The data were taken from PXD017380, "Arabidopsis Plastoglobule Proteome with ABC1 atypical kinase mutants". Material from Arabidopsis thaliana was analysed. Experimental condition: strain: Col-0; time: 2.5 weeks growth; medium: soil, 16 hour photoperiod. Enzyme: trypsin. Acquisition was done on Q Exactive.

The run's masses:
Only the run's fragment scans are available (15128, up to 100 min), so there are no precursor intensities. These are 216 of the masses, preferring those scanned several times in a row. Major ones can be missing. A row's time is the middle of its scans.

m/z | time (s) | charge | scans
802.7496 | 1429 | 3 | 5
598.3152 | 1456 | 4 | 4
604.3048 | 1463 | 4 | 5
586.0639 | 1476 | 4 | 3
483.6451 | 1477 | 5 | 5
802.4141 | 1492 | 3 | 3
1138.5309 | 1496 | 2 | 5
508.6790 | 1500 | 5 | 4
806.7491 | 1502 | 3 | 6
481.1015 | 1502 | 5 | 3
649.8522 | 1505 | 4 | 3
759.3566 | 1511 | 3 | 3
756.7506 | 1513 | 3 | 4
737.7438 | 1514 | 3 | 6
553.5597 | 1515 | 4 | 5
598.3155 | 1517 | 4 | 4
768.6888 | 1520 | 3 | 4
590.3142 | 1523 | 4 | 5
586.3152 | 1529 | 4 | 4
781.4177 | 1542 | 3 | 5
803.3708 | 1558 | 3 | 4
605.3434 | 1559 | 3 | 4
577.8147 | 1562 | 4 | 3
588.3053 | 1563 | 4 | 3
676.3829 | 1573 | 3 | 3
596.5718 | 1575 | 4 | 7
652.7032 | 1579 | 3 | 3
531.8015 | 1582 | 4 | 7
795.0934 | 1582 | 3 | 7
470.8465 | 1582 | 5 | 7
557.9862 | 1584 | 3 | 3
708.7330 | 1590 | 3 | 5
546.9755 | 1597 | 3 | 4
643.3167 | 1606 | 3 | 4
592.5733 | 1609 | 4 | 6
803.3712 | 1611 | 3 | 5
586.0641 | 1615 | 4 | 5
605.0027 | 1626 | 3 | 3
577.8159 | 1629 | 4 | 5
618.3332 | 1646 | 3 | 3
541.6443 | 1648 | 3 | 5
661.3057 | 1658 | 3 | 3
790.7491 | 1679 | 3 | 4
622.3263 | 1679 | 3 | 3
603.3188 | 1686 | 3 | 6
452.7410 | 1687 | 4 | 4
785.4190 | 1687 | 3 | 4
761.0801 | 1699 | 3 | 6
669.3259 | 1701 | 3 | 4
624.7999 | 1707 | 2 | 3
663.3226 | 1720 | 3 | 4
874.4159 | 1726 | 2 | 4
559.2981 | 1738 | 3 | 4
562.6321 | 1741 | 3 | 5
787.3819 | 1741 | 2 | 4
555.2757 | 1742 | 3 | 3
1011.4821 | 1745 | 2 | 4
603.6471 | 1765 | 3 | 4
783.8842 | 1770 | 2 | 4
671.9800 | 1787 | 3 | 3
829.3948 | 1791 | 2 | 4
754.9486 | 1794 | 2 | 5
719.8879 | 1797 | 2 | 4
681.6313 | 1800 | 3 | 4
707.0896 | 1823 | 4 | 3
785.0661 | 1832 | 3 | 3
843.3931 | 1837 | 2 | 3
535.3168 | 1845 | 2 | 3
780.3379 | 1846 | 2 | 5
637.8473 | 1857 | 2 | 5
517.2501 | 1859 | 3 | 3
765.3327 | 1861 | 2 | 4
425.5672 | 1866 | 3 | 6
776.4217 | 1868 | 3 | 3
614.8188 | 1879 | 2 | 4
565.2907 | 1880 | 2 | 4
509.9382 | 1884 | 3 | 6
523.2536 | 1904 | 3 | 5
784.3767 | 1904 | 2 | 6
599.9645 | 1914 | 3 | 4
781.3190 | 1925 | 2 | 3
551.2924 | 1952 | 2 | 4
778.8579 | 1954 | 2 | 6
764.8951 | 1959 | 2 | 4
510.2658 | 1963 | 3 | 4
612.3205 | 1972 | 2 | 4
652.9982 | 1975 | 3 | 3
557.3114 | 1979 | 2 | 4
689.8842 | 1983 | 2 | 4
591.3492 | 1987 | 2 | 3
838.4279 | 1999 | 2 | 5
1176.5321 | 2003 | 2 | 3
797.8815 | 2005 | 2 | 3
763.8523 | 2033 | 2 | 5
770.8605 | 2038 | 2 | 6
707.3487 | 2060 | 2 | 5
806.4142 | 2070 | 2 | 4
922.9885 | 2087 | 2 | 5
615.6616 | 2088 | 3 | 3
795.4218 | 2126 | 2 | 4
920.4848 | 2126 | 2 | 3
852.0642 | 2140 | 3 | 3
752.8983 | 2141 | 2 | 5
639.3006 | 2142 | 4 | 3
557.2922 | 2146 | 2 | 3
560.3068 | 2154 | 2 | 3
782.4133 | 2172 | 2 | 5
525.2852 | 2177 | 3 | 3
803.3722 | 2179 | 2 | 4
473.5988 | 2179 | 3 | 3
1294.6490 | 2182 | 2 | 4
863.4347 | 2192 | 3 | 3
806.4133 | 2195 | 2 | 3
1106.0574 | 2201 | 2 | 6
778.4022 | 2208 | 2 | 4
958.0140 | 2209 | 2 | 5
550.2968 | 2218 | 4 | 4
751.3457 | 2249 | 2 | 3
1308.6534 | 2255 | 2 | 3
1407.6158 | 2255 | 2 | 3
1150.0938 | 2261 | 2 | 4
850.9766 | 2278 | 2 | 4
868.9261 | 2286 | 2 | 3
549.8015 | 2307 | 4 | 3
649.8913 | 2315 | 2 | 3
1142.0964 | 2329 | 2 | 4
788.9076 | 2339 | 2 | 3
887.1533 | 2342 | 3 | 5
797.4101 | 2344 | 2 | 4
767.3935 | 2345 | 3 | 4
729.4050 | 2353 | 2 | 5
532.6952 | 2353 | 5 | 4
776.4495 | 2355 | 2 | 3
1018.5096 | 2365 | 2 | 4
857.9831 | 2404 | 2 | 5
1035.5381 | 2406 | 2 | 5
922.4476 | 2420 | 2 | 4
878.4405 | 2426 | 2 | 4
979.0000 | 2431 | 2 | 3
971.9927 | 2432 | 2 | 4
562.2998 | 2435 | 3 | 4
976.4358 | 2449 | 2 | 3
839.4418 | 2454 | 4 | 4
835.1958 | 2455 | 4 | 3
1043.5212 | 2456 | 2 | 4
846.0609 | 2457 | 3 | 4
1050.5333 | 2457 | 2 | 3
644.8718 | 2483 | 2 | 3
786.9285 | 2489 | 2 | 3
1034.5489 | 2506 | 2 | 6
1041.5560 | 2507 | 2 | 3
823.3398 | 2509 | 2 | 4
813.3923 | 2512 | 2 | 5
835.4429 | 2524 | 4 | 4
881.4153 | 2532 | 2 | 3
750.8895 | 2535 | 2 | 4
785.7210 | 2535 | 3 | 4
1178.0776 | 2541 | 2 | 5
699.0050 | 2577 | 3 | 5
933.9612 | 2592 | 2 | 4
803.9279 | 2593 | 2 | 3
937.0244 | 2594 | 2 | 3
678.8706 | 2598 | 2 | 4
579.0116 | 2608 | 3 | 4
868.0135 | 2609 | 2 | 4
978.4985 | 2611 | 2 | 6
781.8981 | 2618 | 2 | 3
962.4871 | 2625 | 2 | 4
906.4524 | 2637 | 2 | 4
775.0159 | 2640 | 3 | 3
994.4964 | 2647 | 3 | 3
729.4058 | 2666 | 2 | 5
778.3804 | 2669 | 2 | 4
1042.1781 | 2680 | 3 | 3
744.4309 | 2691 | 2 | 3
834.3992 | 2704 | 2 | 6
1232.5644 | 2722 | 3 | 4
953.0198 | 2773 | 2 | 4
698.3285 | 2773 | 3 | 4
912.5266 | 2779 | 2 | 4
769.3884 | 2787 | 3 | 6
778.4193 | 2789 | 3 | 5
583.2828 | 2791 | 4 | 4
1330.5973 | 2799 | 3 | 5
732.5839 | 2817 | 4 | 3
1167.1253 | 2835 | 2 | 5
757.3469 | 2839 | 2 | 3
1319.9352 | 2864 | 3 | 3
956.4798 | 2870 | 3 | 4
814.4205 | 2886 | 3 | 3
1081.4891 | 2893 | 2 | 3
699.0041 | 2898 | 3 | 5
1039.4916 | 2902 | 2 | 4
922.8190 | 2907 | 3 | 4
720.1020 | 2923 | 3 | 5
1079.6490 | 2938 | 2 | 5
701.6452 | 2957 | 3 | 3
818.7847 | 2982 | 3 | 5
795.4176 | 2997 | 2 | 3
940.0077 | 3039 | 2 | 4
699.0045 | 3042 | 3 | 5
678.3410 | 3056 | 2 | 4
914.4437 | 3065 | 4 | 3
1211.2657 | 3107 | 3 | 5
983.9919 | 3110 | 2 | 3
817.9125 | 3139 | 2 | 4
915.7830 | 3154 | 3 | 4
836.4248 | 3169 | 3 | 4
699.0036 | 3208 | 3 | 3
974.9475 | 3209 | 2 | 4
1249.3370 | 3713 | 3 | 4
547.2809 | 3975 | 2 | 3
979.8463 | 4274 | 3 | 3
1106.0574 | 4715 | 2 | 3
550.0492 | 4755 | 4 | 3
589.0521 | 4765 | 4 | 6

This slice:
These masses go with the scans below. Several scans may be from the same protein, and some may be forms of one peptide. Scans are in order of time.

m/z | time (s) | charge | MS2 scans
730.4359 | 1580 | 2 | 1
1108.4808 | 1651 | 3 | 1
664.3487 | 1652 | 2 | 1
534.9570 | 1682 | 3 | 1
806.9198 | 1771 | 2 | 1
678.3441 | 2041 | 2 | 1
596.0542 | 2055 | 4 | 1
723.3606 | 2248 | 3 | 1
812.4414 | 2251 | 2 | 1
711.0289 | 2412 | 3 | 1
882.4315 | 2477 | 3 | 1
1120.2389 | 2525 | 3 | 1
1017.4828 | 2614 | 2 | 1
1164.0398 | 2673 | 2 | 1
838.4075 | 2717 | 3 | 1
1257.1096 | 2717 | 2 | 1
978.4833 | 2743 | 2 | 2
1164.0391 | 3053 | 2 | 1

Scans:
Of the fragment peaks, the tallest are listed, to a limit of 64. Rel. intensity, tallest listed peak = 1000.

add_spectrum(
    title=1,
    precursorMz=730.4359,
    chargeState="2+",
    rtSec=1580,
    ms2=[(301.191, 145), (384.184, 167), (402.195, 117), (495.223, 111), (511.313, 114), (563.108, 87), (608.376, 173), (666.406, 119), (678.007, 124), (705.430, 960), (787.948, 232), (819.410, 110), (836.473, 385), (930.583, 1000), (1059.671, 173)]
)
Identified fragments:
301.19 → y3
608.38 → y6
705.43 → y7
930.58 → y9
666.41 → y13++
402.20 → b5
384.18 → b5-H2O
Proposed peptides:
  GATATKPKPPPIGPK 0.90

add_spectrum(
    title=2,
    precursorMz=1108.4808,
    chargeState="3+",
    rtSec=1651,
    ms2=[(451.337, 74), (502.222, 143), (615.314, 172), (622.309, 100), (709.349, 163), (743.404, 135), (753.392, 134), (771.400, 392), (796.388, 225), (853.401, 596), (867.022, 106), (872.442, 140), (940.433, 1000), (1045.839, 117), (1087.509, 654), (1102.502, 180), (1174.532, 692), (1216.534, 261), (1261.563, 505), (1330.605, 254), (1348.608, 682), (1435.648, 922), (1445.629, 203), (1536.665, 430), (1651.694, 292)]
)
Identified fragments:
622.31 → y6
709.35 → y7
796.39 → y8
853.40 → y9
940.43 → y10
1087.51 → y11
1174.53 → y12
1261.56 → y13
1348.61 → y14
1435.65 → y15
1536.67 → y16
1651.69 → y17
502.22 → b4
615.31 → b5
771.40 → b7
872.44 → b8
1102.50 → b10
1216.53 → b11
1330.61 → b12
753.39 → b7-H2O
743.40 → a7
Proposed peptides:
  ERSEIGVTDDNNNNNDTSSSSFSGSSSSSSVR 0.99

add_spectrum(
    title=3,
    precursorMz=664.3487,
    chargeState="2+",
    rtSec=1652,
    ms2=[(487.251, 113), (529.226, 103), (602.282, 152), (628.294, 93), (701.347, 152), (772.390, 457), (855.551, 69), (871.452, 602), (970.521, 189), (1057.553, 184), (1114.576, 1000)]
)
Identified fragments:
487.25 → y4
602.28 → y5
701.35 → y6
772.39 → y7
871.45 → y8
970.52 → y9
1057.55 → y10
1114.58 → y11
Proposed peptides:
  NVGSVVAVDQDPK 0.99

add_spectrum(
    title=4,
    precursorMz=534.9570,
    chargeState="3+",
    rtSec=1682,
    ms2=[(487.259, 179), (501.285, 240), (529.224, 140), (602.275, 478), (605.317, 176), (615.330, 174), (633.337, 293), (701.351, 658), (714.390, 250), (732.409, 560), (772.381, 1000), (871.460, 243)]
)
Against scan 3, the neutral mass is about 275.17 Da heavier. Recurring here: scan 3's y4, y5, y6, y7 and y8.
Identified fragments:
487.26 → y4
602.28 → y5
701.35 → y6
772.38 → y7
871.46 → y8
633.34 → b6
732.41 → b7
501.29 → b10++
615.33 → b6-H2O
714.39 → b7-H2O
Proposed peptides:
  FKNVGSVVAVDQDPK 0.90

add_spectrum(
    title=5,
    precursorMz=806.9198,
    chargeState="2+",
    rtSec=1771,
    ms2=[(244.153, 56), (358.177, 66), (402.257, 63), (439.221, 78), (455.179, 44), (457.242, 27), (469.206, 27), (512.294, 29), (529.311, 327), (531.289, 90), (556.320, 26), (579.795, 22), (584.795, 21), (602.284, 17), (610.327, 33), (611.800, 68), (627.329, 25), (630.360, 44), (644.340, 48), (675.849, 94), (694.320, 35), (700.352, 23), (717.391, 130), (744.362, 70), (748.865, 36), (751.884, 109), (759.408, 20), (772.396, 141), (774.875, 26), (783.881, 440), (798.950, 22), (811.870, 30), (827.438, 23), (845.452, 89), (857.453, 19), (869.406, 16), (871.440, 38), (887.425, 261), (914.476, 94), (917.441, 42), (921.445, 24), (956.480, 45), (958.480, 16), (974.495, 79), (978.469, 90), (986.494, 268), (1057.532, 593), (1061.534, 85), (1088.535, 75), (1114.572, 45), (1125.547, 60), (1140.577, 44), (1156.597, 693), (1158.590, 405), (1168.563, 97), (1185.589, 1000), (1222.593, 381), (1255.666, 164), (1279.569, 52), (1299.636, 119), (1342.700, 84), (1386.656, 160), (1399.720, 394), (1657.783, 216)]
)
Compared with scan 3, the neutral mass is about 285.14 Da heavier. Moved by the same mass: scan 3's y4 to 772.40 (y6 here), y5 to 887.43 (y7 here), y6 to 986.49 (y8 here), y7 to 1057.53 (y9 here), y8 to 1156.60 (y10 here).
Identified fragments:
529.31 → y4
644.34 → y5
772.40 → y6
887.43 → y7
986.49 → y8
1057.53 → y9
1156.60 → y10
1255.67 → y11
1342.70 → y12
1399.72 → y13
358.18 → b4
457.24 → b5
869.41 → y7-H2O
610.33 → b7-NH3
Proposed peptides:
  NVGSVVAVDQDPK[Formyl]TR 0.85
  NVGSVVAVDQDPKT[Formyl]R 0.05
The peaks do not settle the modification site.

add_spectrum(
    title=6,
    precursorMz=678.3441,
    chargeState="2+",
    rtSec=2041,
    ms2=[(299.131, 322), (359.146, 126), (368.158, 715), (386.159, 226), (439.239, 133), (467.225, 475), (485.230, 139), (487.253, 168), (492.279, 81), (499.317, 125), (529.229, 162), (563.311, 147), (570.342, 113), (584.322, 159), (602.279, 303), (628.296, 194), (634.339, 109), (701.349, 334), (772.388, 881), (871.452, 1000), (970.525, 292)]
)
Relative to scan 3, the neutral mass is about 27.99 Da heavier. Recurring here: scan 3's y4, y5, y6, y7, y8 and y9.
Identified fragments:
487.25 → y4
602.28 → y5
701.35 → y6
772.39 → y7
871.45 → y8
970.53 → y9
299.13 → b3
386.16 → b4
485.23 → b5
368.16 → b4-H2O
467.23 → b5-H2O
Proposed peptides:
  [Formyl]-NVGSVVAVDQDPK 0.90

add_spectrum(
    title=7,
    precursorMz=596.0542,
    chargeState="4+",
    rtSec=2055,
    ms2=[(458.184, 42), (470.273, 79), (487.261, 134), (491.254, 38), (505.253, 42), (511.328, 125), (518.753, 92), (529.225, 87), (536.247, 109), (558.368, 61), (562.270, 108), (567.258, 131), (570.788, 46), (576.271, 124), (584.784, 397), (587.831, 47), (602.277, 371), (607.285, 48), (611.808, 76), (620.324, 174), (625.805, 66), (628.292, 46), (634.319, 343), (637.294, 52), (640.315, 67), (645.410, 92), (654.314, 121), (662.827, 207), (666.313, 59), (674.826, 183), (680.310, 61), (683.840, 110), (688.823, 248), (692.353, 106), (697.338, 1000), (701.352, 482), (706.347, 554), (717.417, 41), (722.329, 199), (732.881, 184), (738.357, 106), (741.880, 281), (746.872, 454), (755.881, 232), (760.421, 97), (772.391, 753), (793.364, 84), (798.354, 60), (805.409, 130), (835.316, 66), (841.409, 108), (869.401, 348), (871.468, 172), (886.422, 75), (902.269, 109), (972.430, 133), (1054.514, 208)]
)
Against scan 4, this peptide measures about 778.34 Da heavier. Recurring here: scan 4's y4, y5, y6, y7 and y8.
Identified fragments:
487.26 → y4
602.28 → y5
701.35 → y6
772.39 → y7
871.47 → y8
536.25 → b4
722.33 → b5
869.40 → b6
1054.51 → b7
584.78 → b8++
634.32 → b9++
662.83 → b10++
706.35 → b11++
755.88 → b12++
805.41 → b13++
518.75 → b7-H2O++
576.27 → b8-NH3++
625.81 → b9-NH3++
654.31 → b10-NH3++
697.34 → b11-H2O++
746.87 → b12-H2O++
841.41 → a6
Proposed peptides:
  RESYWFK[Carbamidomethyl]NVGSVVAVDQDPK 0.90

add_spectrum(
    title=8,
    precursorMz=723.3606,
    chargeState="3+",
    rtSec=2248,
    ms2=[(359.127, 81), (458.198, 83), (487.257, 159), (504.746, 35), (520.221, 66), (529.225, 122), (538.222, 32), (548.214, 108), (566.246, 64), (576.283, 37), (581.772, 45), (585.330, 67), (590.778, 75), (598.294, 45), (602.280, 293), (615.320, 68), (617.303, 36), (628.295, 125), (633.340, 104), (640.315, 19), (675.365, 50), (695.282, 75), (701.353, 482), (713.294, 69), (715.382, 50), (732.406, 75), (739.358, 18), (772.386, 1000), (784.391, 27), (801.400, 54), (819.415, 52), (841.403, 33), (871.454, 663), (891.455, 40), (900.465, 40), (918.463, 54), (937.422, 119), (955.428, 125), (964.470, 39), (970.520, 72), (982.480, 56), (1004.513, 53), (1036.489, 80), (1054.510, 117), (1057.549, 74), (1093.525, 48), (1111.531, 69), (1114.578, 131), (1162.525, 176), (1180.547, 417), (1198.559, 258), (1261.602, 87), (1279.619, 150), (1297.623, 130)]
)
Relative to scan 7, this peptide measures about 213.13 Da lighter. The peaks in common include scan 7's y4, y5, y6, y7 and y8. Moved by the same mass: scan 7's b7 to 841.40 (b6 here).
Identified fragments:
487.26 → y4
602.28 → y5
701.35 → y6
772.39 → y7
871.45 → y8
970.52 → y9
1057.55 → y10
1114.58 → y11
713.29 → b5
841.40 → b6
955.43 → b7
1054.51 → b8
1111.53 → b9
1198.56 → b10
1297.62 → b11
548.21 → b4-H2O
695.28 → b5-H2O
937.42 → b7-H2O
1036.49 → b8-H2O
1093.53 → b9-H2O
1180.55 → b10-H2O
590.78 → b10-H2O++
1279.62 → b11-H2O
640.32 → b11-H2O++
Proposed peptides:
  ESYWFKNVGSVVAVDQDPK 0.99

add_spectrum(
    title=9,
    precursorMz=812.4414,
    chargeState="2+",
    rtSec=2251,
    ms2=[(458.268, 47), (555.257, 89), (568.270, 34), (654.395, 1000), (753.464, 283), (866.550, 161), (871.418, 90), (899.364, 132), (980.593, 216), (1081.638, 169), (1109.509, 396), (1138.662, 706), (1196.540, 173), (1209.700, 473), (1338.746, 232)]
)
Identified fragments:
654.40 → y6
753.46 → y7
866.55 → y8
980.59 → y9
1081.64 → y10
1138.66 → y11
1209.70 → y12
1338.75 → y13
871.42 → b9
Proposed peptides:
  DGIEAGTNLVPVSVPR 0.99

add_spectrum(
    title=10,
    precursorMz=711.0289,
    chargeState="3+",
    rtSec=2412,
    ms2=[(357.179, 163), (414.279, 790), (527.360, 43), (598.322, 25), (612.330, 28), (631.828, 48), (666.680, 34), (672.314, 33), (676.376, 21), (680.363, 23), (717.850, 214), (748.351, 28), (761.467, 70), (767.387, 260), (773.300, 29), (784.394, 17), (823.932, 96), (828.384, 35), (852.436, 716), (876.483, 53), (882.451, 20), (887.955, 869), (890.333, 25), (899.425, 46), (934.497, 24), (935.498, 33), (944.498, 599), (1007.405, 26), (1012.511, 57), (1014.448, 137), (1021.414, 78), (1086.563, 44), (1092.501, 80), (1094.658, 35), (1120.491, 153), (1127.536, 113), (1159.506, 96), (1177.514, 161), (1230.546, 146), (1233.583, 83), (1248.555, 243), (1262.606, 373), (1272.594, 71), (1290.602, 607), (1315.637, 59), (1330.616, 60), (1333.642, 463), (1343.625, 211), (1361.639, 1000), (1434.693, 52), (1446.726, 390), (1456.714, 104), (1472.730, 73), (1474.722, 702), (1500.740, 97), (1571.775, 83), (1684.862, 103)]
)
Identified fragments:
414.28 → y4
527.36 → y5
761.47 → y7
876.48 → y8
631.83 → y11++
1434.69 → y13
717.85 → y13++
767.39 → y14++
823.93 → y15++
852.44 → y16++
887.96 → y17++
944.50 → y18++
357.18 → b3
598.32 → b6
935.50 → y18-H2O++
680.36 → b7-NH3
899.43 → b17-NH3++
Proposed peptides:
  DQLAGLVGDRDDDFSIPLGK 0.99

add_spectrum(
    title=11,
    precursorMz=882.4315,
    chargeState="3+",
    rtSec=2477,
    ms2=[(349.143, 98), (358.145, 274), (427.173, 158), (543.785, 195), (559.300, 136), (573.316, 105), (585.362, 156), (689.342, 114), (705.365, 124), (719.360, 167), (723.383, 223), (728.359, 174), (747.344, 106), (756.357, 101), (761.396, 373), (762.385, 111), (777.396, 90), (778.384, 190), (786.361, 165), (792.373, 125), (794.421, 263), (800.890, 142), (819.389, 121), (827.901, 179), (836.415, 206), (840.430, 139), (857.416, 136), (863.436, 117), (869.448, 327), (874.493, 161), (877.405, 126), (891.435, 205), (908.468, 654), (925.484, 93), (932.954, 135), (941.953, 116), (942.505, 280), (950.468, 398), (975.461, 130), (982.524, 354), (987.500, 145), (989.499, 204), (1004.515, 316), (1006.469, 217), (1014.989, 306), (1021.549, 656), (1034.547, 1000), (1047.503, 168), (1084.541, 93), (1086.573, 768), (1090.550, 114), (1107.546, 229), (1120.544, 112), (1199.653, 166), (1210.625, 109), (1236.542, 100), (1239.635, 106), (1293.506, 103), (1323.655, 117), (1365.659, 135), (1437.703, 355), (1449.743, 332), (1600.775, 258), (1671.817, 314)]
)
Identified fragments:
723.38 → b6
794.42 → b7
908.47 → b8
1021.55 → b9
1437.70 → b13
719.36 → b13++
1600.78 → b14
800.89 → b14++
1671.82 → b15
836.42 → b15++
950.47 → b17++
1014.99 → b18++
777.40 → b7-NH3
891.44 → b8-NH3
1004.52 → b9-NH3
792.37 → b14-NH3++
827.90 → b15-NH3++
941.95 → b17-NH3++
1006.47 → b18-NH3++
Proposed peptides:
  FAKVNYANISTNNYALDEVEEVAA 0.90

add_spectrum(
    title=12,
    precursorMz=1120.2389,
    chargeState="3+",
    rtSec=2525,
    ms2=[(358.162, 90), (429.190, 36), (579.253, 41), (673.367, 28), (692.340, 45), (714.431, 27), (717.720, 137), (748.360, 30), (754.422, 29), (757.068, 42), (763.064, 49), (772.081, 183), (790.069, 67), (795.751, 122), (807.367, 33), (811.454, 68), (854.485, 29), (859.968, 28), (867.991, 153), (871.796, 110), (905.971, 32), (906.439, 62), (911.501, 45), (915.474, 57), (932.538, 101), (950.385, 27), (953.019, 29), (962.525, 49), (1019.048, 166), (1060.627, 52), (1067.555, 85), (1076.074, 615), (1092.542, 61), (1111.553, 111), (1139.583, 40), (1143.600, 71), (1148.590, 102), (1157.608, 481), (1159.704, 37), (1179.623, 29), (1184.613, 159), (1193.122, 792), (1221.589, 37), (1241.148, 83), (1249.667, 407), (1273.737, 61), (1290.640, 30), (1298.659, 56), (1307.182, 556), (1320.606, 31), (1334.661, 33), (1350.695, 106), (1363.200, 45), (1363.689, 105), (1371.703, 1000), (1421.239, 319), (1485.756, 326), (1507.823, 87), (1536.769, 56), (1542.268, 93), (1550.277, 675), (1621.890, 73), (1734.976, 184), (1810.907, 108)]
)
Compared with scan 11, the neutral mass is about 713.42 Da heavier. Shifted by that mass, divided by the ion's charge: scan 11's b8 to 1621.89 (b14 here), b9 to 1734.98 (b15 here), b13++ to 1076.07 (b19++ here), b14++ to 1157.61 (b20++ here), b15++ to 1193.12 (b21++ here).
Identified fragments:
714.43 → b6
932.54 → b8
1060.63 → b9
1159.70 → b10
1273.74 → b11
754.42 → b13++
1621.89 → b14
811.45 → b14++
1734.98 → b15
867.99 → b15++
911.50 → b16++
1019.05 → b18++
1076.07 → b19++
1157.61 → b20++
1193.12 → b21++
1249.67 → b22++
1307.18 → b23++
1371.70 → b24++
1421.24 → b25++
1485.76 → b26++
1550.28 → b27++
953.02 → b17-H2O++
1067.56 → b19-NH3++
1148.59 → b20-H2O++
1184.61 → b21-NH3++
1241.15 → b22-NH3++
1298.66 → b23-NH3++
1363.20 → b24-NH3++
358.16 → internal LDE
Proposed peptides:
  YPVVVRFAKVNYANISTNNYALDEVEEVAA 0.99

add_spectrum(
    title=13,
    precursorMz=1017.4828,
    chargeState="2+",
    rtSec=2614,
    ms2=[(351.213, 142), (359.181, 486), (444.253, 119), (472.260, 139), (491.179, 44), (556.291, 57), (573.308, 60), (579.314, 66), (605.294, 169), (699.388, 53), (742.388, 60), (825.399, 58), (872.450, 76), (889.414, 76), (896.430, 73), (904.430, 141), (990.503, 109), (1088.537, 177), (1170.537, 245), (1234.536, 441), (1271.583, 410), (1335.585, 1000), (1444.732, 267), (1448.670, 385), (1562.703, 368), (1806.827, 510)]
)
Identified fragments:
579.31 → y5
742.39 → y6
889.41 → y7
1234.54 → y10
1335.59 → y11
1448.67 → y12
1562.70 → y13
1806.83 → y15
472.26 → b4
699.39 → b6
1170.54 → y10-CH4SO
1271.58 → y11-CH4SO
573.31 → internal PFNIT
Proposed peptides:
  NLPFNITSEEM[Oxidation]YDIFGK 0.99

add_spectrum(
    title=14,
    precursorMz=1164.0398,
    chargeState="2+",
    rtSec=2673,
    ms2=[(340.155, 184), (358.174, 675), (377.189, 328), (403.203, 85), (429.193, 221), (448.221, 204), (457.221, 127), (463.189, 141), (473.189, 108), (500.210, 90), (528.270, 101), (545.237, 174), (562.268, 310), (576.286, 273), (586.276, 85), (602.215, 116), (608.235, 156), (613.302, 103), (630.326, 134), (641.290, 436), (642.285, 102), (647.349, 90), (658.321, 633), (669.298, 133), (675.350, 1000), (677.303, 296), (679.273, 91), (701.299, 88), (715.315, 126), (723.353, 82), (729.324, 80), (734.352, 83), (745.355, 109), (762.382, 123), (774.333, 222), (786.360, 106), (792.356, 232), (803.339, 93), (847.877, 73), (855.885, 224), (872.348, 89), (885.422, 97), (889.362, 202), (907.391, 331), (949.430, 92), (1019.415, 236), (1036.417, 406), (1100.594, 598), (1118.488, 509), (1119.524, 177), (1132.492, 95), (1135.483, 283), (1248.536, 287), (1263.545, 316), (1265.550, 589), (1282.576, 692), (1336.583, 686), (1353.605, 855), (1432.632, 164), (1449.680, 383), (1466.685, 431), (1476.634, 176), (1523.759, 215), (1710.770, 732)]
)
Identified fragments:
377.19 → b3
448.22 → b4
562.27 → b5
675.35 → b6
762.38 → b7
1119.52 → b10
1282.58 → b11
1353.61 → b12
1466.69 → b13
1710.77 → b15
545.24 → b5-NH3
658.32 → b6-NH3
745.36 → b7-NH3
1265.55 → b11-NH3
1336.58 → b12-NH3
1449.68 → b13-NH3
473.19 → internal DEVE
Proposed peptides:
  VNYANIST[Formyl]NNYALDEVEEVAA 0.85
  anything else 0.15

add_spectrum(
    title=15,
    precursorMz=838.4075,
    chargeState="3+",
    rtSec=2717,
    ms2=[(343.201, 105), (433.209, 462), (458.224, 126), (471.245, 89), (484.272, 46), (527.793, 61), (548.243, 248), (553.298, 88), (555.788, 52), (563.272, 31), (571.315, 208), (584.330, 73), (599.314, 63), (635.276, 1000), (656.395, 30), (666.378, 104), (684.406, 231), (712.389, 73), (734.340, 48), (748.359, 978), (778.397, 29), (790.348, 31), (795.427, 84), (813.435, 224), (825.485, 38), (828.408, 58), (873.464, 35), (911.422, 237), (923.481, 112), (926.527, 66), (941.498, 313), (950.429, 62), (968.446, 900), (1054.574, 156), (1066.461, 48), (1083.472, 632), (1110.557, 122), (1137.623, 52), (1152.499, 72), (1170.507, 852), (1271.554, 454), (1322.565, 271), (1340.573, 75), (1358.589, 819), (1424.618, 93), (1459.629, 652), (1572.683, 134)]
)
Identified fragments:
548.24 → y6
635.28 → y7
748.36 → y8
911.42 → y9
968.45 → y10
1083.47 → y11
1170.51 → y12
1271.55 → y13
1358.59 → y14
1459.63 → y15
343.20 → b3
458.22 → b4
571.32 → b5
813.44 → b7
941.50 → b8
1054.57 → b9
950.43 → y10-H2O
1152.50 → y12-H2O
1340.57 → y14-H2O
553.30 → b5-H2O
666.38 → b6-H2O
795.43 → b7-H2O
923.48 → b8-H2O
1137.62 → b10-H2O
471.25 → internal DLLE
Proposed peptides:
  TQLDLLEQLTSTSDGYLSDGGGSR 0.99

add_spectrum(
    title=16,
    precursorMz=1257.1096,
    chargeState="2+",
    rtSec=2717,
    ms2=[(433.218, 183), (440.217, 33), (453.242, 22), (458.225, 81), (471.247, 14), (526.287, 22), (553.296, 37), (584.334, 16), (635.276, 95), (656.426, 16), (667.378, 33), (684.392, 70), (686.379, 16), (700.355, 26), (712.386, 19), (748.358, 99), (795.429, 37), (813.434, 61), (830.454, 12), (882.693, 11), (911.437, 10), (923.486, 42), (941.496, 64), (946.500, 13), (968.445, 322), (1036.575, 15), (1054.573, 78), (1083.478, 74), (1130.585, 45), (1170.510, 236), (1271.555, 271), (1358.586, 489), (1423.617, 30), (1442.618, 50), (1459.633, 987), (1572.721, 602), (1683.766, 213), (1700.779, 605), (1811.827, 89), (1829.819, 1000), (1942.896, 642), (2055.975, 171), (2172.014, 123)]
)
Same neutral mass as scan 15, at another charge and at about the same time. Recurring here: scan 15's y8, y9, y10, y11, y12, y13, y14 and y15.
Identified fragments:
433.22 → y5
635.28 → y7
748.36 → y8
911.44 → y9
968.45 → y10
1083.48 → y11
1170.51 → y12
1271.56 → y13
1358.59 → y14
1459.63 → y15
1572.72 → y16
1700.78 → y17
1829.82 → y18
1942.90 → y19
2055.98 → y20
458.23 → b4
684.39 → b6
813.43 → b7
941.50 → b8
1054.57 → b9
1442.62 → y15-NH3
1683.77 → y17-NH3
1811.83 → y18-H2O
440.22 → b4-H2O
553.30 → b5-H2O
667.38 → b6-NH3
795.43 → b7-H2O
923.49 → b8-H2O
1036.58 → b9-H2O
471.25 → internal DLLE
Proposed peptides:
  TQLDLLEQLTSTSDGYLSDGGGSR 0.99

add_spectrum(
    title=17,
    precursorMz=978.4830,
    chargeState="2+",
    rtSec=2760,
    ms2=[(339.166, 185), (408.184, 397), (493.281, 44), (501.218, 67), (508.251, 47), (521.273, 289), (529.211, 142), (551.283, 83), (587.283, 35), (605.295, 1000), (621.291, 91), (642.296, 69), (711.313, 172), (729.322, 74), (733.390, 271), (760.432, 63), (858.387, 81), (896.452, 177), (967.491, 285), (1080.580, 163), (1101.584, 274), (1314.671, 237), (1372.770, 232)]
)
Identified fragments: nothing assigned
Proposed peptides: unknown

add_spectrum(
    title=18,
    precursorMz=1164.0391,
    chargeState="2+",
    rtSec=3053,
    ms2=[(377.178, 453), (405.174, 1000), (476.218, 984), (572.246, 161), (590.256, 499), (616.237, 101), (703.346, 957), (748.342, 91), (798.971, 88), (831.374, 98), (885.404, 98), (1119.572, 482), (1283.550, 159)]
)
Identified fragments:
405.17 → b3
476.22 → b4
590.26 → b5
703.35 → b6
572.25 → b5-H2O
377.18 → a3
Proposed peptides:
  [Formyl]-VNYANISTNNYALDEVEEVAA 0.40
  anything else 0.60

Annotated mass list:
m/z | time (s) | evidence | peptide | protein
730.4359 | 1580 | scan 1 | GATATKPKPPPIGPK | PSAE1
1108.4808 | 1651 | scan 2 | ERSEIGVTDDNNNNNDTSSSSFSGSSSSSSVR | hypothetical protein (A0A178VND4)
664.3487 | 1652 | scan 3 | NVGSVVAVDQDPK | PSAE1 (or a close relative)
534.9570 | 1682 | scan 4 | FKNVGSVVAVDQDPK | PSAE1
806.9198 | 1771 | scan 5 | NVGSVVAVDQDPK[Formyl]TR (site uncertain) | PSAE1 (or a close relative)
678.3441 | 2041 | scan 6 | [Formyl]-NVGSVVAVDQDPK | PSAE1 (or a close relative)
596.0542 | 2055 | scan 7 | RESYWFK[Carbamidomethyl]NVGSVVAVDQDPK | PSAE1
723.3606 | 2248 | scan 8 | ESYWFKNVGSVVAVDQDPK | PSAE1
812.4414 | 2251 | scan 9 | DGIEAGTNLVPVSVPR | F17N18.110
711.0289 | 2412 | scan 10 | DQLAGLVGDRDDDFSIPLGK | hypothetical protein (A0A178VND4)
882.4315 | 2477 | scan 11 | FAKVNYANISTNNYALDEVEEVAA | PSAE1
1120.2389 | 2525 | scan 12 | YPVVVRFAKVNYANISTNNYALDEVEEVAA | PSAE1
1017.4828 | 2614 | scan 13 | NLPFNITSEEM[Oxidation]YDIFGK | At5g12190
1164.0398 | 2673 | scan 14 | VNYANIST[Formyl]NNYALDEVEEVAA | PSAE1
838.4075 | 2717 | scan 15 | TQLDLLEQLTSTSDGYLSDGGGSR | hypothetical protein (A0A178VND4)
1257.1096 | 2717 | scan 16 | TQLDLLEQLTSTSDGYLSDGGGSR | hypothetical protein (A0A178VND4)
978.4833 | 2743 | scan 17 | unlabelled | -
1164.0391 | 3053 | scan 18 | [Formyl]-VNYANISTNNYALDEVEEVAA (only a guess) | PSAE1, if the peptide is right

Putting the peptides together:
- Scans 1, 3, 4, 5, 6, 7, 8, 11, 12 and 14: 9 peptides of Photosystem I reaction center subunit IV A, chloroplastic (PSAE1, Q9S831). These scans cover residues 68-82 and 92-143 of its 143 residues. 2 of the peptides could also come from a close relative. Scan 18 may belong here too.
- Scans 2, 10, 15 and 16: 3 peptides of hypothetical protein (At2g42975, A0A178VND4). These scans cover residues 43-98 and 104-123 of its 187 residues.